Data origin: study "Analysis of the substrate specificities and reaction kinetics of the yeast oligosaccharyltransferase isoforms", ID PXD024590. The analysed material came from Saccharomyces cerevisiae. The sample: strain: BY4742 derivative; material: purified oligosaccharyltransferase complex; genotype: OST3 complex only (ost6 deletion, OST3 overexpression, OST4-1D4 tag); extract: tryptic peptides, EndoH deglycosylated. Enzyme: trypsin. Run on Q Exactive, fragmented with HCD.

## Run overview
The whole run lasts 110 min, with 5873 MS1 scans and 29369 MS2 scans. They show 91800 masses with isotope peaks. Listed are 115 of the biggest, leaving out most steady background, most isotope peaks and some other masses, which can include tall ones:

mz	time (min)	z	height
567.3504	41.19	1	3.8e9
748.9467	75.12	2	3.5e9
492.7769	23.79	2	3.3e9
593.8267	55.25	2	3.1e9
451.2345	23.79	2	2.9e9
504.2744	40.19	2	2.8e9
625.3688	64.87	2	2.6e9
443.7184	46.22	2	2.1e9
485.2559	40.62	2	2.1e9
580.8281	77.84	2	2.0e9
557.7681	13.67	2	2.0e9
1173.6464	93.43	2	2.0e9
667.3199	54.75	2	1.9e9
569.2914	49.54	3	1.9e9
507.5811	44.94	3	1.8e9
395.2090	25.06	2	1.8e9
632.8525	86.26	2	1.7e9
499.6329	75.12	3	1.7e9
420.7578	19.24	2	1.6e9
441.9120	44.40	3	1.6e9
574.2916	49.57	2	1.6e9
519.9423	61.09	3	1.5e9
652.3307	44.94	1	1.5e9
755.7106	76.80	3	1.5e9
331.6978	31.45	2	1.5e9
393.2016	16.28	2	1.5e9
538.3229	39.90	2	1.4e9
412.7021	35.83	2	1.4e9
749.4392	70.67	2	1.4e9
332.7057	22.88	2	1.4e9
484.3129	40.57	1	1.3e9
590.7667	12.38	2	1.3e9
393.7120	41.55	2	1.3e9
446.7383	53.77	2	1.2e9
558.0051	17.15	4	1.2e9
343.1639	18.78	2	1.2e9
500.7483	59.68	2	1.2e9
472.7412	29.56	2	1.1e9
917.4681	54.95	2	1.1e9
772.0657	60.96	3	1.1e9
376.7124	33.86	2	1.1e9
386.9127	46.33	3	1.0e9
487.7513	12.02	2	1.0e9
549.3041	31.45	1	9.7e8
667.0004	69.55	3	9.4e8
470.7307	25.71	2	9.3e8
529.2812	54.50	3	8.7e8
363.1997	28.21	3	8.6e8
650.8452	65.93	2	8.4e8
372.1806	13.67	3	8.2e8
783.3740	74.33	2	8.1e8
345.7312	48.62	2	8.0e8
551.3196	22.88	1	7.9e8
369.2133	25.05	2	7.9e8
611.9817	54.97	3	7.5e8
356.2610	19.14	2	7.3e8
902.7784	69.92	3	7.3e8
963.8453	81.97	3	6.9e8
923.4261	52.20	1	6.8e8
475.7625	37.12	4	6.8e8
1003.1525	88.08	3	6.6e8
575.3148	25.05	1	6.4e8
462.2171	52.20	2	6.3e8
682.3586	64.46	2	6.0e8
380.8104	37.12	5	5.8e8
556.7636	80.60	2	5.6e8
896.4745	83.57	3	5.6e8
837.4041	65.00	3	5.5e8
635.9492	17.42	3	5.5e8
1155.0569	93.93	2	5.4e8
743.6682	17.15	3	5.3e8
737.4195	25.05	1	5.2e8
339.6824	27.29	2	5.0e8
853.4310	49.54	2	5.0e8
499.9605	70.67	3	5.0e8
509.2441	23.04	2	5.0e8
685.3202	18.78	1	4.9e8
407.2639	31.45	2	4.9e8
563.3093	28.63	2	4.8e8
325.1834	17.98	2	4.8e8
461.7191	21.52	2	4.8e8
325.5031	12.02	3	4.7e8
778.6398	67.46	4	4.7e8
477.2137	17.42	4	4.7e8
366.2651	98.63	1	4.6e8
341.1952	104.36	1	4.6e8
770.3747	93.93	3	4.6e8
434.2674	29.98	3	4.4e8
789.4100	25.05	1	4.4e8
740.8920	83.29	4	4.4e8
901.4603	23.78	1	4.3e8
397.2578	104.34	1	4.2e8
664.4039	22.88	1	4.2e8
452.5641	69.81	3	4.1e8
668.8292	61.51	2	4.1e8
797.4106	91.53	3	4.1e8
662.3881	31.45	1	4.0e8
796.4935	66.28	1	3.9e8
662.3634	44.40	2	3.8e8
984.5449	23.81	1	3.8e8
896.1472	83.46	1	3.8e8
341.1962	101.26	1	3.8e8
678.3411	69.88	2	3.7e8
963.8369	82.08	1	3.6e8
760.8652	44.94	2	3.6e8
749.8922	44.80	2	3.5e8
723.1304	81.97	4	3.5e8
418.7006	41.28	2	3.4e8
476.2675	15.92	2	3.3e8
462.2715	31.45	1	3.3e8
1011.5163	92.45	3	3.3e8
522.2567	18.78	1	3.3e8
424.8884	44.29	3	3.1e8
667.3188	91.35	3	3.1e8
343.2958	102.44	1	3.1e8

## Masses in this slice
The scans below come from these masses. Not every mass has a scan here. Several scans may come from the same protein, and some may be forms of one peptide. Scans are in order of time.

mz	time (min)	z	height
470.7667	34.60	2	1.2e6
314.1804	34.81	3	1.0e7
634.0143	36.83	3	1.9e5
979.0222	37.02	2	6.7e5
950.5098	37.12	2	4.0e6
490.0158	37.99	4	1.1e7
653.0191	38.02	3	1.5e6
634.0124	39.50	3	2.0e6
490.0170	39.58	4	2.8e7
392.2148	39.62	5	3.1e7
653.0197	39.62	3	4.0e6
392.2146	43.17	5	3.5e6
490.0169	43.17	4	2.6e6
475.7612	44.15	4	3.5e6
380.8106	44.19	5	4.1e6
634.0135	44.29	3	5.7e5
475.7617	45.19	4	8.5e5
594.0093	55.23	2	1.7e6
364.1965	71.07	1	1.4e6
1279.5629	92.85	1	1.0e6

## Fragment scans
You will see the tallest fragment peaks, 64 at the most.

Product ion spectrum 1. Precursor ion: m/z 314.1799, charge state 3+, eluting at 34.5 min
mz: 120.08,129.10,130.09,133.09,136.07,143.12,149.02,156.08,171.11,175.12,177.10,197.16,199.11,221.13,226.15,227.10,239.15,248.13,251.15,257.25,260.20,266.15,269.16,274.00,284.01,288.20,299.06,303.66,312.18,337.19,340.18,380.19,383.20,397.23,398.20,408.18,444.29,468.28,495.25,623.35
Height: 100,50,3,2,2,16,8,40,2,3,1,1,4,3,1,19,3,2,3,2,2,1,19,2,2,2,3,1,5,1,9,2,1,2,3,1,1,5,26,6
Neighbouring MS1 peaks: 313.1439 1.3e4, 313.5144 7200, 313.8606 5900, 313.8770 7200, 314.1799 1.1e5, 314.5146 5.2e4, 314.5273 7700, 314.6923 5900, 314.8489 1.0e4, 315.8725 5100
Peak assignments:
156.08: y1 +H
269.16: y2 +I
398.20: y3 +E
495.25: y4 +P
248.13: y4^2
623.35: y5 +K
312.18: y5^2
397.23: y7^2 +GI
251.15: y2-18
380.19: y3-18
303.66: y5-17^2
177.10: a2
143.12: internal GI-28
171.11: internal GI
199.11: internal PE-28
226.15: internal KP
227.10: internal PE
340.18: internal PEI
468.28: internal IKPE
120.08: imm F
Call: FGIKPEIH [very strong]
From: Dolichyl-diphosphooligosaccharide--protein glycosyltransferase subunit SWP1 (SWP1, Q02795)

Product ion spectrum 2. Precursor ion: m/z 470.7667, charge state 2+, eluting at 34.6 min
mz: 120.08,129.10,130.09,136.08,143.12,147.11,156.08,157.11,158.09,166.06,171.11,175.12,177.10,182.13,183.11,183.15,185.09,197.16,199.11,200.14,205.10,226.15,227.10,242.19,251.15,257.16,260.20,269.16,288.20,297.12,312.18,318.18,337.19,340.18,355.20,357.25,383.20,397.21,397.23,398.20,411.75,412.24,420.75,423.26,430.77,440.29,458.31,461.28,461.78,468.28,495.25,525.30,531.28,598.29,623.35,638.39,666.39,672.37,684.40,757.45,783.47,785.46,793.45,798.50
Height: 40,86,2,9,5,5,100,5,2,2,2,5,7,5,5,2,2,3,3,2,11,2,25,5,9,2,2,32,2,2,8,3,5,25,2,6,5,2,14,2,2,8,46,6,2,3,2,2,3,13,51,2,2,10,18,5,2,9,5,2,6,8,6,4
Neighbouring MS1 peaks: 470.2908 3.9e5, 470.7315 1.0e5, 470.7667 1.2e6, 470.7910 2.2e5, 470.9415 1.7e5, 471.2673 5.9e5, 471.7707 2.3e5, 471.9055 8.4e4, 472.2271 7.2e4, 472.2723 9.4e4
Same neutral mass as scan 1, at another charge and at about the same time. Shared peaks include scan 1's y1, y2, y3, y4, y5, y5^2 and y7^2.
Peak assignments:
156.08: y1 +H
269.16: y2 +I
398.20: y3 +E
495.25: y4 +P
623.35: y5 +K
312.18: y5^2
793.45: y7 +GI
397.23: y7^2
205.10: b2 +FG
318.18: b3 +I
672.37: b6 +KPE
785.46: b7 +I
251.15: y2-18
177.10: a2
757.45: a7
143.12: internal GI-28
171.11: internal GI
199.11: internal PE-28
226.15: internal KP
227.10: internal PE
242.19: internal IK
337.19: internal KPE-18
340.18: internal PEI
355.20: internal KPE
468.28: internal IKPE
120.08: imm F
Call: FGIKPEIH [very strong]
From: Dolichyl-diphosphooligosaccharide--protein glycosyltransferase subunit SWP1 (SWP1, Q02795)

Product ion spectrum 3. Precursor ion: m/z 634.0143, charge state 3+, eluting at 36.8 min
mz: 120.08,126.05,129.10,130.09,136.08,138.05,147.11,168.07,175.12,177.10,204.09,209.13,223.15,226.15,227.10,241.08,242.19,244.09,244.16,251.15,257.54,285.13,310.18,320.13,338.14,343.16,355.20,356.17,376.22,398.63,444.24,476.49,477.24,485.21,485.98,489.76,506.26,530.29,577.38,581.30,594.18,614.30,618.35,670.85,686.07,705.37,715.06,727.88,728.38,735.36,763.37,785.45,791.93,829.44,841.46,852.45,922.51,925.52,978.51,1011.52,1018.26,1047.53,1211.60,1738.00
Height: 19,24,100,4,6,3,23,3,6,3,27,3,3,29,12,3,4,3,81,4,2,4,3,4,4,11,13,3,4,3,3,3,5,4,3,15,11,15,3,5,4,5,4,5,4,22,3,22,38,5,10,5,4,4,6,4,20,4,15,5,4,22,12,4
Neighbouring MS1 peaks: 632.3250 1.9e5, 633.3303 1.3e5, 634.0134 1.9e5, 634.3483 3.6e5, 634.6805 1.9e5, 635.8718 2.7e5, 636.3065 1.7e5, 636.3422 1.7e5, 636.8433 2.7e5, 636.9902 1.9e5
Peak assignments:
147.11: y1 +K
244.16: y2 +P
444.24: y4 +AE
581.30: y5 +H
728.38: y6 +F
841.46: y7 +I
978.51: y8 +H
489.76: y8^2
727.88: y12^2
791.93: y13^2 +K
785.45: b7
922.51: b8 +H
530.29: b9^2 +H
129.10: y1-18
130.09: y1-17
226.15: y2-18
355.20: y3-18
670.85: y11-17^2
177.10: a2
223.15: internal IH-28
227.10: internal PE
242.19: internal IK
251.15: internal IH
285.13: internal FH
320.13: internal HAE-18
338.14: internal HAE
356.17: internal FHA
477.24: internal PEIH
485.21: internal FHAE
614.30: internal PEIHH
120.08: imm F
Call: FGIKPEIHHIFHAEPK [very strong]
From: Dolichyl-diphosphooligosaccharide--protein glycosyltransferase subunit SWP1 (SWP1, Q02795)

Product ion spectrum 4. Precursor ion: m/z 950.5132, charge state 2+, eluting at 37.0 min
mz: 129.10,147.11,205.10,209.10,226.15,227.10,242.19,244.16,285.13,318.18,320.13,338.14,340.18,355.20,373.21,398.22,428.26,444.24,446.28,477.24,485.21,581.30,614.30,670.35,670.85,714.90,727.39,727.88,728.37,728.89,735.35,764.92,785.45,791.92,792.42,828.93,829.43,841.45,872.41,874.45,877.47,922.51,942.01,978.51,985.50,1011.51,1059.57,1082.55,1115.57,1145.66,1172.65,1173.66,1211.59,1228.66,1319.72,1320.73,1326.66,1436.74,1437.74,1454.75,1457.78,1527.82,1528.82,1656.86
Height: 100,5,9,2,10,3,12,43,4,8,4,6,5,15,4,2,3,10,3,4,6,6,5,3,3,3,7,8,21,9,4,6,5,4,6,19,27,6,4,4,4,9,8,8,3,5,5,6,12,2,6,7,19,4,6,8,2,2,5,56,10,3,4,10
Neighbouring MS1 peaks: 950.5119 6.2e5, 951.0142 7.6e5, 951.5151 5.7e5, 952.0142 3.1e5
Same neutral mass as scan 3, at another charge and at about the same time. The peaks in common include that scan's y2, y4, y5, y6, y7, y8, y12^2 and y13^2.
Peak assignments:
147.11: y1 +K
244.16: y2 +P
373.21: y3 +E
444.24: y4 +A
581.30: y5 +H
728.37: y6 +F
841.45: y7 +I
978.51: y8 +H
1115.57: y9 +H
1228.66: y10 +I
1454.75: y12 +PE
727.88: y12^2
791.92: y13^2 +K
205.10: b2 +FG
318.18: b3 +I
446.28: b4 +K
785.45: b7 +PEI
922.51: b8 +H
1059.57: b9 +H
1172.65: b10 +I
1319.72: b11 +F
728.89: b12^2 +H
1527.82: b13 +A
1656.86: b14 +E
828.93: b14^2
129.10: y1-18
226.15: y2-18
355.20: y3-18
670.35: y11-18^2
1436.74: y12-18
428.26: b4-18
209.10: internal HA
227.10: internal PE
242.19: internal IK
285.13: internal FH
320.13: internal HAE-18
338.14: internal HAE
340.18: internal PEI
398.22: internal HIF
477.24: internal PEIH
485.21: internal FHAE
614.30: internal PEIHH
727.39: internal PEIHHI
670.85: y11-18^2 iso1
792.42: y13^2 iso1
829.43: b14^2 iso1
1173.66: b10 iso1
1320.73: b11 iso1
1528.82: b13 iso1
Call: FGIKPEIHHIFHAEPK [very strong]
From: Dolichyl-diphosphooligosaccharide--protein glycosyltransferase subunit SWP1 (SWP1, Q02795)

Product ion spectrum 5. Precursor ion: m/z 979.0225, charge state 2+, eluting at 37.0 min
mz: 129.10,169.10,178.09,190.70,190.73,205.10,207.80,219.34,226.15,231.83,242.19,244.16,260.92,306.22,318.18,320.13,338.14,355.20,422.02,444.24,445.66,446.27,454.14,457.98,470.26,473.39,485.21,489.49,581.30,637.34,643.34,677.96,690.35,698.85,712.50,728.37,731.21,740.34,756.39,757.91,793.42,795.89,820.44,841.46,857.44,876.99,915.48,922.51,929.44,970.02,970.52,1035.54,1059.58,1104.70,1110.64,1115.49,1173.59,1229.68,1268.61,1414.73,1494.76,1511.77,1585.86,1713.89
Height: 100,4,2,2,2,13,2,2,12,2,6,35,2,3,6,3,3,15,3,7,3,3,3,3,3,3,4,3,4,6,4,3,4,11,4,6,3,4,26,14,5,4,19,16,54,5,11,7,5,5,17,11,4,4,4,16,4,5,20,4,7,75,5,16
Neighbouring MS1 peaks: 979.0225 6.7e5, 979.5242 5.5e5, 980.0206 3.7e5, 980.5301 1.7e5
Against scan 3, the neutral mass is about 57.01 Da heavier. Recurring here: that scan's b8, y2, y4, y5, y6 and y7. Shifted by that mass, divided by the ion's charge: that scan's y8 to 1035.54, y12^2 to 756.39, y13^2 to 820.44.
Peak assignments:
244.16: y2 +PK
444.24: y4 +AE
581.30: y5 +H
728.37: y6 +F
841.46: y7 +I
1035.54: y8 +H(+57.02)
643.34: y10^2 +IH
1414.73: y11 +E
1511.77: y12 +P
756.39: y12^2
820.44: y13^2 +K
876.99: y14^2 +I
205.10: b2 +FG
318.18: b3 +I
446.27: b4 +K
922.51: b8
1229.68: b10 +H(+57.02)I
1713.89: b14
857.44: b14^2
129.10: y1-18
226.15: y2-18
355.20: y3-18
698.85: y11-18^2
1494.76: y12-17
970.02: precursor-18^2
970.52: precursor-17^2
242.19: internal IK
320.13: internal HAE-18
338.14: internal HAE
485.21: internal FHAE
Call: FGIKPEIHH(+57.02)IFHAEPK [moderate]
From: Dolichyl-diphosphooligosaccharide--protein glycosyltransferase subunit SWP1 (SWP1, Q02795), if the peptide is right

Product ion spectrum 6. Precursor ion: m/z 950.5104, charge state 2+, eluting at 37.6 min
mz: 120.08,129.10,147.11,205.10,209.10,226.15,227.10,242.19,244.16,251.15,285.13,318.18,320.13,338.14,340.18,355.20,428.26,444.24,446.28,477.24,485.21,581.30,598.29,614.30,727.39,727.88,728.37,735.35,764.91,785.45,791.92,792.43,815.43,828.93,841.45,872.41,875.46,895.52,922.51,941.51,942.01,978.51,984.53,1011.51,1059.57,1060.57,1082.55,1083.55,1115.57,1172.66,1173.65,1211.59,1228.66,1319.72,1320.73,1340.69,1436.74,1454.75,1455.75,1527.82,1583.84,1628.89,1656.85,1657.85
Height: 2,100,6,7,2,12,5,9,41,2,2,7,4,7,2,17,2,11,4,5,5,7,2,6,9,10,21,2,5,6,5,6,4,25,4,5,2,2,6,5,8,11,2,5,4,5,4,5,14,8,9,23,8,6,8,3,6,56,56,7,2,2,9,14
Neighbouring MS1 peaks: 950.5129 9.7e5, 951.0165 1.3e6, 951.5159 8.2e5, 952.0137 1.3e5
Same precursor as scan 4. Shared peaks include that scan's y6, y7, y8, y9, y10, y12, y12^2 and y13^2.
Peak assignments:
147.11: y1 +K
244.16: y2 +P
444.24: y4 +AE
581.30: y5 +H
728.37: y6 +F
841.45: y7 +I
978.51: y8 +H
1115.57: y9 +H
1228.66: y10 +I
1454.75: y12 +PE
727.88: y12^2
791.92: y13^2 +K
205.10: b2 +FG
318.18: b3 +I
446.28: b4 +K
785.45: b7 +PEI
922.51: b8 +H
1059.57: b9 +H
1172.66: b10 +I
1319.72: b11 +F
1527.82: b13 +HA
1656.85: b14 +E
828.93: b14^2
129.10: y1-18
226.15: y2-18
355.20: y3-18
1436.74: y12-18
428.26: b4-18
941.51: precursor-18^2
942.01: precursor-17^2
209.10: internal HA
227.10: internal PE
242.19: internal IK
251.15: internal IH
285.13: internal FH
320.13: internal HAE-18
338.14: internal HAE
340.18: internal PEI
477.24: internal PEIH
485.21: internal FHAE
614.30: internal PEIHH
727.39: internal PEIHHI
120.08: imm F
792.43: y13^2 iso1
1060.57: b9 iso1
1173.65: b10 iso1
1320.73: b11 iso1
1455.75: y12 iso1
1657.85: b14 iso1
Call: FGIKPEIHHIFHAEPK [strong]
From: Dolichyl-diphosphooligosaccharide--protein glycosyltransferase subunit SWP1 (SWP1, Q02795)

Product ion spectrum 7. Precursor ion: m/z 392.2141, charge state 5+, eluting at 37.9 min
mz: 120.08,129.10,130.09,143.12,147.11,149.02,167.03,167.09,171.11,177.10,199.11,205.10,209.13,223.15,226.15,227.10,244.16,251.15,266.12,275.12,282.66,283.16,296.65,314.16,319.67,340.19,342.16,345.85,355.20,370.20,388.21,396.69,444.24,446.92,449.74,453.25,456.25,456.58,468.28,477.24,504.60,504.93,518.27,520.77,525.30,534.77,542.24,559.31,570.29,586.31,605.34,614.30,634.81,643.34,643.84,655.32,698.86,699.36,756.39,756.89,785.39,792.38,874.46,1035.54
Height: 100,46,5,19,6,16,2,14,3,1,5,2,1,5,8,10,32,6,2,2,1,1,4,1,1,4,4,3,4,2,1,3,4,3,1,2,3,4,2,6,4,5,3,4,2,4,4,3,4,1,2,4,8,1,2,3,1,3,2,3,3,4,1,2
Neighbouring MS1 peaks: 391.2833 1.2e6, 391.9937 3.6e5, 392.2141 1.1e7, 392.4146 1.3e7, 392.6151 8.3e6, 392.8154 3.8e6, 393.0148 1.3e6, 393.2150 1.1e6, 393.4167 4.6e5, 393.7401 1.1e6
Against scan 3, this peptide measures about 57.01 Da heavier. Shared peaks include scan 3's y1, y2 and y4. Shifted by that mass, divided by the ion's charge: that scan's y6 to 785.39, y8 to 1035.54, y8^2 to 518.27, y12^2 to 756.39.
Peak assignments:
147.11: y1 +K
244.16: y2 +P
444.24: y4 +AE
319.67: y5^2 +H(+57.02)
785.39: y6 +F
449.74: y7^2 +I
1035.54: y8 +H
518.27: y8^2
345.85: y8^3
643.34: y10^2 +IH
756.39: y12^2 +PE
504.60: y12^3
205.10: b2 +FG
129.10: y1-18
130.09: y1-17
226.15: y2-18
355.20: y3-18
698.86: y11-18^2
453.25: b8-17^2
177.10: a2
143.12: internal GI-28
171.11: internal GI
199.11: internal PE-28
223.15: internal IH-28
227.10: internal PE
251.15: internal IH
266.12: internal H(+57.02)A
275.12: internal HH
314.16: internal FH(+57.02)-28
340.19: internal PEI
342.16: internal FH(+57.02)
388.21: internal IHH
468.28: internal IKPE
477.24: internal PEIH
542.24: internal FH(+57.02)AE
614.30: internal PEIHH
120.08: imm F
504.93: y12^3 iso1
756.89: y12^2 iso1
Call: FGIKPEIHHIFH(+57.02)AEPK [strong]
From: Dolichyl-diphosphooligosaccharide--protein glycosyltransferase subunit SWP1 (SWP1, Q02795)

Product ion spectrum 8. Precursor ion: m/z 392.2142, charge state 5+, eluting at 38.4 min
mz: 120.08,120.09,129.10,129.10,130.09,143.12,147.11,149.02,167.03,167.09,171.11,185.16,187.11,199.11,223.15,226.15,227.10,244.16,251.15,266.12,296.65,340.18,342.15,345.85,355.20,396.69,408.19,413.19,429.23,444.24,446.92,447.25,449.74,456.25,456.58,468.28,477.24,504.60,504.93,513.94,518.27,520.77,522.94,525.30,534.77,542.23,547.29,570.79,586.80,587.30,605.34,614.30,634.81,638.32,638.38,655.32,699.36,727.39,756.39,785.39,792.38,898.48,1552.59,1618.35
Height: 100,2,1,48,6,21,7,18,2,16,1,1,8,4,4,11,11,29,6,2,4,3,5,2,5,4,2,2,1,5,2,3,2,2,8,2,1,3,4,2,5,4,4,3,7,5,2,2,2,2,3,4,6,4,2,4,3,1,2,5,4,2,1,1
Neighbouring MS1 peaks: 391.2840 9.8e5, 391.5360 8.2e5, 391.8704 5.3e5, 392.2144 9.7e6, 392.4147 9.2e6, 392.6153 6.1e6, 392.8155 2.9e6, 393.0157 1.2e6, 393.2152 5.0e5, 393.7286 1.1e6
The same precursor as scan 7. The peaks in common include scan 7's y2, y4, y6, y7^2, y8^2, y8^3, y12^2 and y12^3.
Peak assignments:
147.11: y1 +K
244.16: y2 +P
187.11: y3^2 +E
444.24: y4 +A
638.32: y5 +H(+57.02)
785.39: y6 +F
898.48: y7 +I
449.74: y7^2
518.27: y8^2 +H
345.85: y8^3
586.80: y9^2 +H
429.23: y10^3 +I
756.39: y12^2 +PE
504.60: y12^3
547.29: y13^3 +K
129.10: y1-18
130.09: y1-17
226.15: y2-18
355.20: y3-18
143.12: internal GI-28
171.11: internal GI
199.11: internal PE-28
223.15: internal IH-28
227.10: internal PE
251.15: internal IH
266.12: internal H(+57.02)A
340.18: internal PEI
342.15: internal FH(+57.02)
413.19: internal FH(+57.02)A
468.28: internal IKPE
477.24: internal PEIH
542.23: internal FH(+57.02)AE
614.30: internal PEIHH
727.39: internal PEIHHI
120.08: imm F
504.93: y12^3 iso1
587.30: y9^2 iso1
Call: FGIKPEIHHIFH(+57.02)AEPK [strong]
From: Dolichyl-diphosphooligosaccharide--protein glycosyltransferase subunit SWP1 (SWP1, Q02795)

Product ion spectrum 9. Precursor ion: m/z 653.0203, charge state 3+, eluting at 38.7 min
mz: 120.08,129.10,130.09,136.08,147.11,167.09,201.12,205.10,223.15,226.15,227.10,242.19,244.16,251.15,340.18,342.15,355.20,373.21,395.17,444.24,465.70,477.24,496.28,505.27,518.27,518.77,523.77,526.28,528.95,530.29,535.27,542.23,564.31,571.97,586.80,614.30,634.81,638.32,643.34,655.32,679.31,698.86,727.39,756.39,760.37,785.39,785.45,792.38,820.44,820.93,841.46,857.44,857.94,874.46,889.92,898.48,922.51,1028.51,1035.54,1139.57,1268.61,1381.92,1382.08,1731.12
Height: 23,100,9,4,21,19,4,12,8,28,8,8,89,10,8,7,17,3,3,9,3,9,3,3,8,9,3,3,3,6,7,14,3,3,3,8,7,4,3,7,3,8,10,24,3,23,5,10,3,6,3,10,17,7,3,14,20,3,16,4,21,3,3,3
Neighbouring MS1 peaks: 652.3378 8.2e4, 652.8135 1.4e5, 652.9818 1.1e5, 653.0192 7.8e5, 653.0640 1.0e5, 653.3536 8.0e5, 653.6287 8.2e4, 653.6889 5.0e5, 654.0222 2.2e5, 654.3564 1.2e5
The same neutral mass as scan 8, in a different charge state and at about the same time. The peaks in common include that scan's y2, y4, y5, y6, y7, y8^2, y9^2 and y12^2.
Peak assignments:
147.11: y1 +K
244.16: y2 +P
373.21: y3 +E
444.24: y4 +A
638.32: y5 +H(+57.02)
785.39: y6 +F
898.48: y7 +I
1035.54: y8 +H
518.27: y8^2
586.80: y9^2 +H
643.34: y10^2 +I
756.39: y12^2 +PE
820.44: y13^2 +K
205.10: b2 +FG
785.45: b7
922.51: b8 +H
530.29: b9^2 +H
857.44: b14^2
129.10: y1-18
130.09: y1-17
226.15: y2-18
355.20: y3-18
698.86: y11-18^2
223.15: internal IH-28
227.10: internal PE
242.19: internal IK
251.15: internal IH
340.18: internal PEI
342.15: internal FH(+57.02)
395.17: internal H(+57.02)AE
477.24: internal PEIH
526.28: internal IFH(+57.02)A
535.27: internal HHIF
542.23: internal FH(+57.02)AE
614.30: internal PEIHH
727.39: internal PEIHHI
120.08: imm F
518.77: y8^2 iso1
820.93: y13^2 iso1
857.94: b14^2 iso1
Call: FGIKPEIHHIFH(+57.02)AEPK [strong]
From: Dolichyl-diphosphooligosaccharide--protein glycosyltransferase subunit SWP1 (SWP1, Q02795)

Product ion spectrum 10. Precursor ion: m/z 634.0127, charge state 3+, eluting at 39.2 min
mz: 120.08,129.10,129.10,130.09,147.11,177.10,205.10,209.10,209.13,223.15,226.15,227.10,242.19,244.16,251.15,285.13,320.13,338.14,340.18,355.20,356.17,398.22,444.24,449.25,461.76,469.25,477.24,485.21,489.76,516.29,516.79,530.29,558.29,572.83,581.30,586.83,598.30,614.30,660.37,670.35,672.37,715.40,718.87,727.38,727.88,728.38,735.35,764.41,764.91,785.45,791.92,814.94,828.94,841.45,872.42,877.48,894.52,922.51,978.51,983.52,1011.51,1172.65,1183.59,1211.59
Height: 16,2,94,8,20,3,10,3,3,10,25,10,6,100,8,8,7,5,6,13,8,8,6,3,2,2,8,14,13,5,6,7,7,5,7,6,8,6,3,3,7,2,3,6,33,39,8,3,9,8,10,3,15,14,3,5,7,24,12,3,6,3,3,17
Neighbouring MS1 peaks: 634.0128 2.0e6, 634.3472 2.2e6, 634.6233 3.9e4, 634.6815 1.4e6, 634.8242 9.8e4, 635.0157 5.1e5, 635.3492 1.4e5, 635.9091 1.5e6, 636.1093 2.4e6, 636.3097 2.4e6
The same neutral mass as scan 4, at another charge, but 2 min later. Shared peaks include scan 4's y2, y4, y5, y6, y7, y8, y12^2 and y13^2.
Peak assignments:
147.11: y1 +K
244.16: y2 +P
444.24: y4 +AE
581.30: y5 +H
728.38: y6 +F
841.45: y7 +I
978.51: y8 +H
489.76: y8^2
558.29: y9^2 +H
727.88: y12^2 +PEI
791.92: y13^2 +K
205.10: b2 +FG
672.37: b6
785.45: b7 +I
922.51: b8 +H
461.76: b8^2
530.29: b9^2 +H
1172.65: b10 +I
586.83: b10^2
660.37: b11^2 +F
764.41: b13^2 +HA
828.94: b14^2 +E
129.10: y1-18
130.09: y1-17
226.15: y2-18
355.20: y3-18
670.35: y11-18^2
718.87: y12-18^2
177.10: a2
894.52: a8
209.10: internal HA
223.15: internal IH-28
227.10: internal PE
242.19: internal IK
251.15: internal IH
285.13: internal FH
320.13: internal HAE-18
338.14: internal HAE
340.18: internal PEI
356.17: internal FHA
398.22: internal HIF
469.25: internal IFHA
477.24: internal PEIH
485.21: internal FHAE
614.30: internal PEIHH
727.38: internal PEIHHI
120.08: imm F
Call: FGIKPEIHHIFHAEPK [very strong]
From: Dolichyl-diphosphooligosaccharide--protein glycosyltransferase subunit SWP1 (SWP1, Q02795)

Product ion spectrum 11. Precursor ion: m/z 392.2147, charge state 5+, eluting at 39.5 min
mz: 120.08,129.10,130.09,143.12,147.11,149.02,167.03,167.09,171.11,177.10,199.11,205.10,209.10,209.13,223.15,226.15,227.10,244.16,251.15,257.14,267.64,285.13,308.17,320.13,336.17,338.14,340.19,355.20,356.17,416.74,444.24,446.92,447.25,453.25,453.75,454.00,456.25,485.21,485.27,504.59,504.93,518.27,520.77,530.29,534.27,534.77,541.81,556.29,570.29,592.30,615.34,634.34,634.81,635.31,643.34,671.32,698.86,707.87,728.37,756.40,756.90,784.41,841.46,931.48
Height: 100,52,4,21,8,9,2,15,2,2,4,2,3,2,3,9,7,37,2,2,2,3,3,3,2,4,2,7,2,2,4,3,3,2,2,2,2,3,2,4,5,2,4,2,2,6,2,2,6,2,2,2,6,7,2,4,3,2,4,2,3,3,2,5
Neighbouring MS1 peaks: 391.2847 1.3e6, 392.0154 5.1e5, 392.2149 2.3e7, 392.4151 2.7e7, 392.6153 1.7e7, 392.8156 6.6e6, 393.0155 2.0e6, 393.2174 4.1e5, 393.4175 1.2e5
Peak assignments: no assignments
Call: unassigned

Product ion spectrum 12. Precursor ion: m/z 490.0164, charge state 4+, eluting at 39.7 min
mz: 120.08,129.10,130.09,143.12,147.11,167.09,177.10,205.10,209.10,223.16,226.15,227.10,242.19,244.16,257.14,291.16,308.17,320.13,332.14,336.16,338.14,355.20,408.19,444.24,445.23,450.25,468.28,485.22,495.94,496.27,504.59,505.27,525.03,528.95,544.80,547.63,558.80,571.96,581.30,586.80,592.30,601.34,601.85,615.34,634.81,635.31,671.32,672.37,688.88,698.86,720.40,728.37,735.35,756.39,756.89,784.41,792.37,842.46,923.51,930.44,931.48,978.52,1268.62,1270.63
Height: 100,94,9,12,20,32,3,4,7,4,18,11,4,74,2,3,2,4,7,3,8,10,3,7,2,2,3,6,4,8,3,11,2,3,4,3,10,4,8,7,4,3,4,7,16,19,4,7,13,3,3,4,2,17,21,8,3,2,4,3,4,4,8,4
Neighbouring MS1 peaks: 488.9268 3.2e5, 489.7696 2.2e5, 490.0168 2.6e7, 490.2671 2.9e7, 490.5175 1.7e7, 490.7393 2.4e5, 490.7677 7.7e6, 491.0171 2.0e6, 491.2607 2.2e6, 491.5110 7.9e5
The same neutral mass as scan 8, in a different charge state. A modification may sit on another residue here, which would move the fragments between the two sites. The peaks in common include that scan's y1, y2, y4, y9^2, y12^2 and y12^3.
Peak assignments:
147.11: y1 +K
244.16: y2 +P
444.24: y4 +AE
581.30: y5 +H
291.16: y5^2
728.37: y6 +F
978.52: y8 +HI
586.80: y9^2 +H(+57.02)
756.39: y12^2 +PEI
504.59: y12^3
205.10: b2 +FG
672.37: b6
558.80: b9^2 +IH(+57.02)H
615.34: b10^2 +I
688.88: b11^2 +F
505.27: b12^3 +H
528.95: b13^3 +A
571.96: b14^3 +E
129.10: y1-18
130.09: y1-17
226.15: y2-18
355.20: y3-18
698.86: y11-18^2
784.41: b13-17^2
177.10: a2
209.10: internal HA
227.10: internal PE
242.19: internal IK
308.17: internal IH(+57.02)
320.13: internal HAE-18
332.14: internal H(+57.02)H
338.14: internal HAE
468.28: internal IKPE
485.22: internal FHAE
592.30: internal H(+57.02)HIF
671.32: internal PEIH(+57.02)H
120.08: imm F
756.89: y12^2 iso1
Call: FGIKPEIH(+57.02)HIFHAEPK [moderate] / FGIKPEIHH(+57.02)IFHAEPK [very weak]
Same sequence; the site is what is uncertain.
From: Dolichyl-diphosphooligosaccharide--protein glycosyltransferase subunit SWP1 (SWP1, Q02795), if the peptide is right

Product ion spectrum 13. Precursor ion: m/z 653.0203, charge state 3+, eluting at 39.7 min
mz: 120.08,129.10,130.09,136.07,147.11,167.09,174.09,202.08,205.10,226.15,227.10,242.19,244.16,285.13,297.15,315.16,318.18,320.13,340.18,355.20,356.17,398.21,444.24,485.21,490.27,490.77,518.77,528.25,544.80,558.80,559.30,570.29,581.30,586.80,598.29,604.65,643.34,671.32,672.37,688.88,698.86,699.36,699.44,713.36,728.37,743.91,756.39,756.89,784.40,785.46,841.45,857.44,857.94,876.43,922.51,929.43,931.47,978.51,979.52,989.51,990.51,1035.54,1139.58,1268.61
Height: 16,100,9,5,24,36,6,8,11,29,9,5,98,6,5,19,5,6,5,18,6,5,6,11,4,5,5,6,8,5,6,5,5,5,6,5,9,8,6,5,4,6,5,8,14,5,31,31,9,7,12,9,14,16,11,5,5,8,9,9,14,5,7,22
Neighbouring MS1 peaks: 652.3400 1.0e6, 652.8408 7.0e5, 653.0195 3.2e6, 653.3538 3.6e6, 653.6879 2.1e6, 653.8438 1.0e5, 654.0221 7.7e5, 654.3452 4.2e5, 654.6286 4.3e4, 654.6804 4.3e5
Same precursor as scan 9. A modification may sit on another residue here, which would move the fragments between the two sites. Shared peaks include that scan's b2, b14^2, y1, y2, y4, y9^2, y10^2 and y12^2.
Peak assignments:
147.11: y1 +K
244.16: y2 +P
444.24: y4 +AE
581.30: y5 +H
728.37: y6 +F
841.45: y7 +I
978.51: y8 +H
586.80: y9^2 +H(+57.02)
643.34: y10^2 +I
756.39: y12^2 +PE
205.10: b2 +FG
318.18: b3 +I
672.37: b6 +KPE
490.27: b8^2 +IH(+57.02)
558.80: b9^2 +H
688.88: b11^2 +IF
857.44: b14^2 +HAE
129.10: y1-18
130.09: y1-17
226.15: y2-18
355.20: y3-18
698.86: y11-18^2
784.40: b13-17^2
227.10: internal PE
242.19: internal IK
285.13: internal FH
340.18: internal PEI
356.17: internal FHA
398.21: internal HIF
485.21: internal FHAE
671.32: internal PEIH(+57.02)H
120.08: imm F
490.77: b8^2 iso1
559.30: b9^2 iso1
699.36: y11-18^2 iso1
756.89: y12^2 iso1
857.94: b14^2 iso1
979.52: y8 iso1
Call: FGIKPEIH(+57.02)HIFHAEPK [weak] / FGIKPEIHH(+57.02)IFHAEPK [very weak]
Same sequence; the site is what is uncertain.
From: Dolichyl-diphosphooligosaccharide--protein glycosyltransferase subunit SWP1 (SWP1, Q02795), if the peptide is right

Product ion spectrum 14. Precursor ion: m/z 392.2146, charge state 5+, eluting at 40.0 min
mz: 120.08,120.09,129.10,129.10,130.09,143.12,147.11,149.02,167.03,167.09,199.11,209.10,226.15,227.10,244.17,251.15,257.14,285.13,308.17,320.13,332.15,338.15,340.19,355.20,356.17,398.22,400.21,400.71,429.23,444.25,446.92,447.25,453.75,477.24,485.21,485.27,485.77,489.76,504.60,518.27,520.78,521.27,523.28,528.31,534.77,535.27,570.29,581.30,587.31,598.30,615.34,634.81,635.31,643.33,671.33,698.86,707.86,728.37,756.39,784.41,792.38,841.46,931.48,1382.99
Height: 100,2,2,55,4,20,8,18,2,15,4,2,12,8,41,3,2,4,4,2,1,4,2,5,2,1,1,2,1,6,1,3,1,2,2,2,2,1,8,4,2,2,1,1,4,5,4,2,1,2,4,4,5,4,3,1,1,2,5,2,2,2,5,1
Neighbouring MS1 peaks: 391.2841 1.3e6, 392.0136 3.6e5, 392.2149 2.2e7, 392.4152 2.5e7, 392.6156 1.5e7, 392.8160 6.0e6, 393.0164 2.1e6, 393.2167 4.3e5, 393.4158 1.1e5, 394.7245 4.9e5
Peak assignments:
147.11: y1 +K
244.17: y2 +P
444.25: y4 +AE
581.30: y5 +H
728.37: y6 +F
841.46: y7 +I
489.76: y8^2 +H
429.23: y10^3 +IH(+57.02)
707.86: y11^2 +E
756.39: y12^2 +P
504.60: y12^3
615.34: b10^2
129.10: y1-18
130.09: y1-17
226.15: y2-18
355.20: y3-18
698.86: y11-18^2
784.41: b13-17^2
199.11: internal PE-28
209.10: internal HA
227.10: internal PE
251.15: internal HI
257.14: internal FH-28
285.13: internal FH
308.17: internal IH(+57.02)
320.13: internal HAE-18
332.15: internal H(+57.02)H
338.15: internal HAE
340.19: internal PEI
356.17: internal FHA
398.22: internal HIF
485.21: internal FHAE
535.27: internal HIFH
671.33: internal PEIH(+57.02)H
120.08: imm F
Call: FGIKPEIH(+57.02)HIFHAEPK [very weak] / FGIKPEIHH(+57.02)IFHAEPK [very weak]
Same sequence; the site is what is uncertain.
From: Dolichyl-diphosphooligosaccharide--protein glycosyltransferase subunit SWP1 (SWP1, Q02795), if the peptide is right

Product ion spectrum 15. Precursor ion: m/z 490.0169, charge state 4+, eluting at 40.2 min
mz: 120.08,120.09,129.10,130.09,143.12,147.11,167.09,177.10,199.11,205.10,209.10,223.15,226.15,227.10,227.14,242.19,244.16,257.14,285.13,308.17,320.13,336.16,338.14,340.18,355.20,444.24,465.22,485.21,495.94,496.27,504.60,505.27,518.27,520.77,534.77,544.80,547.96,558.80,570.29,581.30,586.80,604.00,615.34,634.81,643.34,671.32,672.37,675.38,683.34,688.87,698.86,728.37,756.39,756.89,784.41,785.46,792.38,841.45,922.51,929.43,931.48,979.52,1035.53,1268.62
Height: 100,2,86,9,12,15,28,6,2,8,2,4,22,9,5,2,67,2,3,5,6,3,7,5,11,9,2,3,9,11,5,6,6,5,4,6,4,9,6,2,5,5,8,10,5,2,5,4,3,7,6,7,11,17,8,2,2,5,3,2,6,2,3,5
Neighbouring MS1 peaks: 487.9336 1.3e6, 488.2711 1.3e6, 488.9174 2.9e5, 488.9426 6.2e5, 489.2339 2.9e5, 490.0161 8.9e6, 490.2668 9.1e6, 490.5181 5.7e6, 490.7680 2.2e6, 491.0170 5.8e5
The same neutral mass as scan 9, at another charge, but 2 min later. A modification may sit on another residue here, which would move the fragments between the two sites. The peaks in common include that scan's y1, y2, y4, y8, y8^2, y9^2, y10^2 and y12^2.
Peak assignments:
147.11: y1 +K
244.16: y2 +P
444.24: y4 +AE
581.30: y5 +H
728.37: y6 +F
841.45: y7 +I
1035.53: y8 +H(+57.02)
518.27: y8^2
586.80: y9^2 +H
643.34: y10^2 +I
756.39: y12^2 +PE
504.60: y12^3
604.00: y15^3 +GIK
205.10: b2 +FG
672.37: b6
785.46: b7 +I
922.51: b8 +H
558.80: b9^2 +H(+57.02)
615.34: b10^2 +I
688.87: b11^2 +F
505.27: b12^3 +H
129.10: y1-18
130.09: y1-17
226.15: y2-18
227.14: y2-17
355.20: y3-18
698.86: y11-18^2
784.41: b13-17^2
177.10: a2
199.11: internal PE-28
209.10: internal HA
227.10: internal PE
242.19: internal IK
257.14: internal FH-28
285.13: internal FH
308.17: internal H(+57.02)I
320.13: internal HAE-18
338.14: internal HAE
340.18: internal PEI
485.21: internal FHAE
671.32: internal PEIHH(+57.02)
120.08: imm F
756.89: y12^2 iso1
Call: FGIKPEIHH(+57.02)IFHAEPK [strong]
From: Dolichyl-diphosphooligosaccharide--protein glycosyltransferase subunit SWP1 (SWP1, Q02795)

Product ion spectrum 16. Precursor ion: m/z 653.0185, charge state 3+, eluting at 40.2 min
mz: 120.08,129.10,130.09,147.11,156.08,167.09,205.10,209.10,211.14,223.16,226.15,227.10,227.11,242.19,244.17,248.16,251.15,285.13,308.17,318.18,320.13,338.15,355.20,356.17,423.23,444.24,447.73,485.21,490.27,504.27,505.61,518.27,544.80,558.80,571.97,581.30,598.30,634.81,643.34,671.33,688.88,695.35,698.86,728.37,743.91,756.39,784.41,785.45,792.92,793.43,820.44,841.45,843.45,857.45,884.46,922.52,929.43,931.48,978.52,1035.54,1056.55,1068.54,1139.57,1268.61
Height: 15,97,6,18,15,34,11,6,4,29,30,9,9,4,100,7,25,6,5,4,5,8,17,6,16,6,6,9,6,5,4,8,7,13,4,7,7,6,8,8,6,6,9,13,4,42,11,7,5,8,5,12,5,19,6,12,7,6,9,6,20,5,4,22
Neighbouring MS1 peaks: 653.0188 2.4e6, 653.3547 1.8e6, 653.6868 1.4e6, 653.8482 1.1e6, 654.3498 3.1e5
Same neutral mass as scan 7, at another charge, but 2 min later. A modification may sit on another residue here, which would move the fragments between the two sites. Recurring here: scan 7's b2, y1, y2, y4, y8, y8^2 and y12^2.
Peak assignments:
147.11: y1 +K
244.17: y2 +P
444.24: y4 +AE
581.30: y5 +H
728.37: y6 +F
841.45: y7 +I
1035.54: y8 +H(+57.02)
518.27: y8^2
756.39: y12^2
820.44: y13^2 +K
205.10: b2 +FG
318.18: b3 +I
785.45: b7
922.52: b8 +H
558.80: b9^2 +H(+57.02)
688.88: b11^2 +IF
792.92: b13^2 +HA
857.45: b14^2 +E
129.10: y1-18
130.09: y1-17
226.15: y2-18
355.20: y3-18
698.86: y11-18^2
784.41: b13-17^2
209.10: internal HA
223.16: internal IH-28
227.10: internal PE
242.19: internal IK
251.15: internal IH
285.13: internal FH
308.17: internal H(+57.02)I
320.13: internal HAE-18
338.15: internal HAE
356.17: internal FHA
485.21: internal FHAE
671.33: internal PEIHH(+57.02)
120.08: imm F
Call: FGIKPEIHH(+57.02)IFHAEPK [moderate] / FGIKPEIH(+57.02)HIFHAEPK [very weak]
Same sequence; the site is what is uncertain.
From: Dolichyl-diphosphooligosaccharide--protein glycosyltransferase subunit SWP1 (SWP1, Q02795)

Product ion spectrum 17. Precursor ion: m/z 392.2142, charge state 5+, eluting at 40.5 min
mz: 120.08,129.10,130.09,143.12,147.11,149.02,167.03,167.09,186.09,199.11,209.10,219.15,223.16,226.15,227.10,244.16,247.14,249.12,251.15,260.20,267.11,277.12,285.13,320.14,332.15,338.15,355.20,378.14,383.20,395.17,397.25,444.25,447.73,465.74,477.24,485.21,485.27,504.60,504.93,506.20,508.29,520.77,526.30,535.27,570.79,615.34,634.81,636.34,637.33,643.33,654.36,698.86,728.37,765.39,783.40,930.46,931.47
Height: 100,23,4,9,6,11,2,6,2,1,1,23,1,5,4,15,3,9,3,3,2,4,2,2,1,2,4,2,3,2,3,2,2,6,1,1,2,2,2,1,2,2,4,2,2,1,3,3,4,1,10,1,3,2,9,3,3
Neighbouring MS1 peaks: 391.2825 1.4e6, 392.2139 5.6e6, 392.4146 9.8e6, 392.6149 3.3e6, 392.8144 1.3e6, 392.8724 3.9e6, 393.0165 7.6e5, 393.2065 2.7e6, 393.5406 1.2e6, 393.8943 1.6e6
Peak assignments:
147.11: y1 +K
244.16: y2 +P
444.25: y4 +AE
728.37: y6 +FH
643.33: y10^2
504.60: y12^3 +PE
615.34: b10^2
129.10: y1-18
130.09: y1-17
226.15: y2-18
355.20: y3-18
698.86: y11-18^2
526.30: b5-17
654.36: b6-18
199.11: internal PE-28
209.10: internal HA
223.16: internal IH-28
227.10: internal PE
251.15: internal IH
285.13: internal FH
320.14: internal HAE-18
332.15: internal HH(+57.02)
338.15: internal HAE
477.24: internal PEIH
485.21: internal FHAE
120.08: imm F
504.93: y12^3 iso1
Call: FGIKPEIHH(+57.02)IFHAEPK [very weak] / FGIKPEIH(+57.02)HIFHAEPK [very weak]
Same sequence; the site is what is uncertain.
From: Dolichyl-diphosphooligosaccharide--protein glycosyltransferase subunit SWP1 (SWP1, Q02795), if the peptide is right

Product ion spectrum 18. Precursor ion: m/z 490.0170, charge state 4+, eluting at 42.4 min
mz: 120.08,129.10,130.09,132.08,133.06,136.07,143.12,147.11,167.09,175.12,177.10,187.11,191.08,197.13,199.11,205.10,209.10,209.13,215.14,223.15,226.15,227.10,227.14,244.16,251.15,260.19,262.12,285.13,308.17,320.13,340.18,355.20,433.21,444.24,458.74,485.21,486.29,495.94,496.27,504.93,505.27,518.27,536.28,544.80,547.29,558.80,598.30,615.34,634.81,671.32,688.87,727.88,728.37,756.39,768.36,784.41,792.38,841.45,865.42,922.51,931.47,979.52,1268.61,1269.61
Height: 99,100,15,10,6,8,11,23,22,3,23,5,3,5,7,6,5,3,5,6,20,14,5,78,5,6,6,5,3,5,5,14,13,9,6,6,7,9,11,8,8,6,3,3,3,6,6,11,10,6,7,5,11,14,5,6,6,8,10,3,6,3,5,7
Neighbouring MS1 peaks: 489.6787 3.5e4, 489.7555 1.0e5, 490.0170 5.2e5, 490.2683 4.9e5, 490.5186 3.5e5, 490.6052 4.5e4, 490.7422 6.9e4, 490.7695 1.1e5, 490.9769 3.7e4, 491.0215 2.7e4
The same neutral mass as scan 9, at another charge, but 4 min later. A modification may sit on another residue here, which would move the fragments between the two sites. The peaks in common include that scan's b2, b8, y1, y2, y4, y8^2 and y12^2.
Peak assignments:
147.11: y1 +K
244.16: y2 +P
187.11: y3^2 +E
444.24: y4 +A
728.37: y6 +FH
841.45: y7 +I
518.27: y8^2 +H(+57.02)
756.39: y12^2
547.29: y13^3 +K
205.10: b2 +FG
922.51: b8
558.80: b9^2 +H(+57.02)
615.34: b10^2 +I
688.87: b11^2 +F
505.27: b12^3 +H
129.10: y1-18
130.09: y1-17
226.15: y2-18
227.14: y2-17
355.20: y3-18
784.41: b13-17^2
177.10: a2
199.11: internal PE-28
209.10: internal HA
223.15: internal IH-28
227.10: internal PE
251.15: internal IH
285.13: internal FH
308.17: internal H(+57.02)I
340.18: internal PEI
485.21: internal FHAE
671.32: internal PEIHH(+57.02)
120.08: imm F
Call: FGIKPEIHH(+57.02)IFHAEPK [weak] / (+57.02)-FGIKPEIHHIFHAEPK [very weak]
Same sequence; the site is what is uncertain.
From: Dolichyl-diphosphooligosaccharide--protein glycosyltransferase subunit SWP1 (SWP1, Q02795), if the peptide is right

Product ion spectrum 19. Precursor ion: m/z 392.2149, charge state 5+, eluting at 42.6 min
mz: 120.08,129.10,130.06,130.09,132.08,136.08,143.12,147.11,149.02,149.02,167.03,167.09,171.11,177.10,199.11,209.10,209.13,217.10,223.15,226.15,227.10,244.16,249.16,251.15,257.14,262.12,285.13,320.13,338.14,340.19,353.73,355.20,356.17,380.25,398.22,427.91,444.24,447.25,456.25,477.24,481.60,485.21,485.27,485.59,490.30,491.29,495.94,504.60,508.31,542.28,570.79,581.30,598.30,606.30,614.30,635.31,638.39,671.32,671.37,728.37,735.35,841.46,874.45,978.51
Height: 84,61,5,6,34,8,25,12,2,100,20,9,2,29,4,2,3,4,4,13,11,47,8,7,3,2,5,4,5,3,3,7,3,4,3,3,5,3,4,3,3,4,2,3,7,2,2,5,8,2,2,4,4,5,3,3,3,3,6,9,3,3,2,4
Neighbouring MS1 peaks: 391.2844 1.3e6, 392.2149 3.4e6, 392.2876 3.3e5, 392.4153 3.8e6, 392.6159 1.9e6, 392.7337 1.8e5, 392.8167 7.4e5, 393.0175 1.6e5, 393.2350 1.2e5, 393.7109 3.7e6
Same neutral mass as scan 15, in a different charge state, but 2 min later. A modification may sit on another residue here, which would move the fragments between the two sites. Recurring here: that scan's y1, y2, y4, y5, y6 and y7.
Peak assignments:
147.11: y1 +K
244.16: y2 +P
444.24: y4 +AE
581.30: y5 +H
728.37: y6 +F
841.46: y7 +I
978.51: y8 +H
485.59: y12^3
262.12: b2 +(+57.02)-FG
129.10: y1-18
130.09: y1-17
226.15: y2-18
355.20: y3-18
177.10: a1
320.13: internal HAE-18
338.14: internal HAE
340.19: internal PEI
356.17: internal FHA
398.22: internal HIF
477.24: internal PEIH
485.21: internal FHAE
614.30: internal PEIHH
120.08: imm F
Call: (+57.02)-FGIKPEIHHIFHAEPK [moderate]
From: Dolichyl-diphosphooligosaccharide--protein glycosyltransferase subunit SWP1 (SWP1, Q02795), if the peptide is right

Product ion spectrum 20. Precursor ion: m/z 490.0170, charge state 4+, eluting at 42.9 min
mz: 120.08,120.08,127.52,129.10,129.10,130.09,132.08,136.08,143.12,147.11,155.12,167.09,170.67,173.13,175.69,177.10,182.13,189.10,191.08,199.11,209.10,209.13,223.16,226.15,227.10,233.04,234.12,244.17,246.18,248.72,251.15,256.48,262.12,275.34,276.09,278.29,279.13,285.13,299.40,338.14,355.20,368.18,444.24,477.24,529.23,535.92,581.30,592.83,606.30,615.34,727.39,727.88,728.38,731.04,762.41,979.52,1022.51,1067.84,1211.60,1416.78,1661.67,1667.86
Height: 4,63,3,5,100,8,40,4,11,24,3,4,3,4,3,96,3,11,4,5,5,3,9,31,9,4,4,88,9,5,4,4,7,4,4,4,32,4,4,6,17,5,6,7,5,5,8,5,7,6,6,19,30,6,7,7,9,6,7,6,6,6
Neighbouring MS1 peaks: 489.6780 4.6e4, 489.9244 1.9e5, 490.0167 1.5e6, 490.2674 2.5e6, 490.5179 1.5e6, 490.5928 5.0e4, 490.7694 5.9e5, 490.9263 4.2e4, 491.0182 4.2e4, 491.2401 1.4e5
The same neutral mass as scan 9, at another charge, but 4 min later. A modification may sit on another residue here, which would move the fragments between the two sites. Shared peaks include that scan's y1, y2 and y4.
Peak assignments:
147.11: y1 +K
244.17: y2 +P
444.24: y4 +AE
581.30: y5 +H
728.38: y6 +F
727.88: y12^2
262.12: b2 +(+57.02)-FG
615.34: b10^2
129.10: y1-18
130.09: y1-17
226.15: y2-18
355.20: y3-18
177.10: a1
234.12: a2
199.11: internal PE-28
209.10: internal HA
223.16: internal IH-28
227.10: internal PE
251.15: internal IH
285.13: internal FH
338.14: internal HAE
477.24: internal PEIH
727.39: internal PEIHHI
120.08: imm F
Call: (+57.02)-FGIKPEIHHIFHAEPK [moderate]
From: Dolichyl-diphosphooligosaccharide--protein glycosyltransferase subunit SWP1 (SWP1, Q02795), if the peptide is right

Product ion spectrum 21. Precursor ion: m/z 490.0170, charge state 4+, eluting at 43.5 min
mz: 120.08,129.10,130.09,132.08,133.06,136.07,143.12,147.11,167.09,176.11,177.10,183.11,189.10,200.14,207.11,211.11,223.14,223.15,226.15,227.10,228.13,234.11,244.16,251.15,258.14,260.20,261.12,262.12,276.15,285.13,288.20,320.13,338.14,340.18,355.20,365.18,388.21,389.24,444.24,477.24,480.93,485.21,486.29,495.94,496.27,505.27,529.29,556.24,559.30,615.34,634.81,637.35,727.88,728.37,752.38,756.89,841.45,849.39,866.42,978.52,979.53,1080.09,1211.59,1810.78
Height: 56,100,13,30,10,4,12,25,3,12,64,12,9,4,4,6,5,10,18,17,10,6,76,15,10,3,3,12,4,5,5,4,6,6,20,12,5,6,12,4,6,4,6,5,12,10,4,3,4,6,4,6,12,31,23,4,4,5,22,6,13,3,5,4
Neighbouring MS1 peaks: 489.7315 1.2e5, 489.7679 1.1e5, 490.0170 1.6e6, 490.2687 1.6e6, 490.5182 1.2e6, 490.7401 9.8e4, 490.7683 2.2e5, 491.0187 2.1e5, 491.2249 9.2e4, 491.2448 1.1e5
Same neutral mass as scan 9, in a different charge state, but 5 min later. A modification may sit on another residue here, which would move the fragments between the two sites. Recurring here: scan 9's y1, y2 and y4.
Peak assignments:
147.11: y1 +K
244.16: y2 +P
444.24: y4 +AE
728.37: y6 +FH
841.45: y7 +I
978.52: y8 +H
727.88: y12^2
262.12: b2 +(+57.02)-FG
979.53: b8
615.34: b10^2 +HI
505.27: b12^3 +FH
129.10: y1-18
130.09: y1-17
226.15: y2-18
355.20: y3-18
177.10: a1
223.15: internal IH-28
227.10: internal PE
251.15: internal IH
285.13: internal FH
320.13: internal HAE-18
338.14: internal HAE
340.18: internal PEI
388.21: internal IHH
477.24: internal PEIH
485.21: internal FHAE
120.08: imm F
Call: (+57.02)-FGIKPEIHHIFHAEPK [moderate]
From: Dolichyl-diphosphooligosaccharide--protein glycosyltransferase subunit SWP1 (SWP1, Q02795), if the peptide is right

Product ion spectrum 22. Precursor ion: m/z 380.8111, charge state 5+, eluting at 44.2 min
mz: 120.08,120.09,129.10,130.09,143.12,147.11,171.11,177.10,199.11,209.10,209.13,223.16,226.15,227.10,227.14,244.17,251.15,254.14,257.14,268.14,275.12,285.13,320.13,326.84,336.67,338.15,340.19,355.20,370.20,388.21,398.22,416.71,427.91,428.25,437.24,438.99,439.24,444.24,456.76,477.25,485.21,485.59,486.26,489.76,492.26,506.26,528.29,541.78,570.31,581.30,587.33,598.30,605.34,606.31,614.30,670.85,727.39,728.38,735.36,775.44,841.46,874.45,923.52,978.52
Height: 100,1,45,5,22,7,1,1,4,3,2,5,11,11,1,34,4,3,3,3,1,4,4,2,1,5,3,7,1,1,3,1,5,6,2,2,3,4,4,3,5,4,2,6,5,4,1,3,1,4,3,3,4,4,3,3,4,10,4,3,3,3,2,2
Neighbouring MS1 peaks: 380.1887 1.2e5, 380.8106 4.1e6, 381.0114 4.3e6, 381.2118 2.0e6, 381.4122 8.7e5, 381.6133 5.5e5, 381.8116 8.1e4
Same neutral mass as scan 3, at another charge, but 7 min later. The peaks in common include that scan's y1, y2, y4, y5, y6, y7, y8 and y8^2.
Peak assignments:
147.11: y1 +K
244.17: y2 +P
444.24: y4 +AE
581.30: y5 +H
728.38: y6 +F
841.46: y7 +I
978.52: y8 +H
489.76: y8^2
326.84: y8^3
485.59: y12^3
528.29: y13^3 +K
129.10: y1-18
130.09: y1-17
226.15: y2-18
227.14: y2-17
355.20: y3-18
177.10: a2
143.12: internal GI-28
171.11: internal GI
199.11: internal PE-28
209.10: internal HA
223.16: internal IH-28
227.10: internal PE
251.15: internal IH
257.14: internal FH-28
275.12: internal HH
285.13: internal FH
320.13: internal HAE-18
338.15: internal HAE
340.19: internal PEI
388.21: internal IHH
398.22: internal HIF
477.25: internal PEIH
485.21: internal FHAE
614.30: internal PEIHH
727.39: internal PEIHHI
120.08: imm F
Call: FGIKPEIHHIFHAEPK [very strong]
From: Dolichyl-diphosphooligosaccharide--protein glycosyltransferase subunit SWP1 (SWP1, Q02795)

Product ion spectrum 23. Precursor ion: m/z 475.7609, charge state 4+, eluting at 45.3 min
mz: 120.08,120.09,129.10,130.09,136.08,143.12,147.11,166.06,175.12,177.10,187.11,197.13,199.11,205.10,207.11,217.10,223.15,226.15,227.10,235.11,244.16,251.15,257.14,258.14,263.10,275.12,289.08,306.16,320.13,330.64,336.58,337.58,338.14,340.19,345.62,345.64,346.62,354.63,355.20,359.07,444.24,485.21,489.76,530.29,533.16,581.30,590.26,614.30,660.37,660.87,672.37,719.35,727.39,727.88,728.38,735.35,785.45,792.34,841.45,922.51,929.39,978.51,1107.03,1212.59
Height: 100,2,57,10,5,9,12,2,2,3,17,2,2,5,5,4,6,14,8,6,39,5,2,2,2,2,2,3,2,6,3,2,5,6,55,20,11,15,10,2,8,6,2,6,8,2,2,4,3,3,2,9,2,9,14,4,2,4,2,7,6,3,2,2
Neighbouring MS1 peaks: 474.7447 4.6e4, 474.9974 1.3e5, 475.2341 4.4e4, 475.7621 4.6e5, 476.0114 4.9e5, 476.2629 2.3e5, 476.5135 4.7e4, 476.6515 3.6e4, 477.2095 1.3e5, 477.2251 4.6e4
The same neutral mass as scan 10, at another charge, but 6 min later. The peaks in common include that scan's y1, y2, y4, y5, y7, y8, y8^2 and y12^2.
Peak assignments:
147.11: y1 +K
244.16: y2 +P
187.11: y3^2 +E
444.24: y4 +A
581.30: y5 +H
841.45: y7 +IF
978.51: y8 +H
489.76: y8^2
727.88: y12^2
205.10: b2 +FG
672.37: b6
785.45: b7 +I
922.51: b8 +H
530.29: b9^2 +H
660.37: b11^2 +IF
129.10: y1-18
130.09: y1-17
226.15: y2-18
355.20: y3-18
177.10: a2
199.11: internal PE-28
223.15: internal IH-28
227.10: internal PE
251.15: internal IH
275.12: internal HH
320.13: internal HAE-18
338.14: internal HAE
340.19: internal PEI
485.21: internal FHAE
614.30: internal PEIHH
727.39: internal PEIHHI
120.08: imm F
660.87: b11^2 iso1
728.38: y12^2 iso1
Call: FGIKPEIHHIFHAEPK [very strong]
From: Dolichyl-diphosphooligosaccharide--protein glycosyltransferase subunit SWP1 (SWP1, Q02795)

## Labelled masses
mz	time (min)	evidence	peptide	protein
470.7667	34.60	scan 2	FGIKPEIH	SWP1
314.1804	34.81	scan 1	FGIKPEIH	SWP1
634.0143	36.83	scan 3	FGIKPEIHHIFHAEPK	SWP1
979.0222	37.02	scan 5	FGIKPEIHH(+57.02)IFHAEPK (uncertain)	SWP1, if the peptide is right
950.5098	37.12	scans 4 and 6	FGIKPEIHHIFHAEPK	SWP1
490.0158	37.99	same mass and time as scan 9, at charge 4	FGIKPEIHHIFH(+57.02)AEPK	SWP1
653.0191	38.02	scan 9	FGIKPEIHHIFH(+57.02)AEPK	SWP1
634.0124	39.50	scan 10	FGIKPEIHHIFHAEPK	SWP1
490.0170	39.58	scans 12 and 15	FGIKPEIHH(+57.02)IFHAEPK	SWP1
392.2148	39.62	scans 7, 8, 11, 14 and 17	FGIKPEIHHIFH(+57.02)AEPK	SWP1
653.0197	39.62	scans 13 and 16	FGIKPEIHH(+57.02)IFHAEPK (site uncertain)	SWP1
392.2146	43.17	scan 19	(+57.02)-FGIKPEIHHIFHAEPK (uncertain)	SWP1, if the peptide is right
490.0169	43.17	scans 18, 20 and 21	(+57.02)-FGIKPEIHHIFHAEPK (uncertain)	SWP1, if the peptide is right
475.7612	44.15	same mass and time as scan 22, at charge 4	FGIKPEIHHIFHAEPK	SWP1
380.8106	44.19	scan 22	FGIKPEIHHIFHAEPK	SWP1
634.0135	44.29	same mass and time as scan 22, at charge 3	FGIKPEIHHIFHAEPK	SWP1
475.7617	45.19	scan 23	FGIKPEIHHIFHAEPK	SWP1
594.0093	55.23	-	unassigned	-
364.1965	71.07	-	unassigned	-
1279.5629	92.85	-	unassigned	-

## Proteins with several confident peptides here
- Scans 1, 2, 3, 4, 6, 7, 8, 9, 10, 15, 16, 22 and 23: 2 peptides of Dolichyl-diphosphooligosaccharide--protein glycosyltransferase subunit SWP1 (SWP1, Q02795). These scans cover residues 174-189 of its 286 residues. Scans 5, 12, 13, 14, 17, 18, 19, 20 and 21 may belong here too.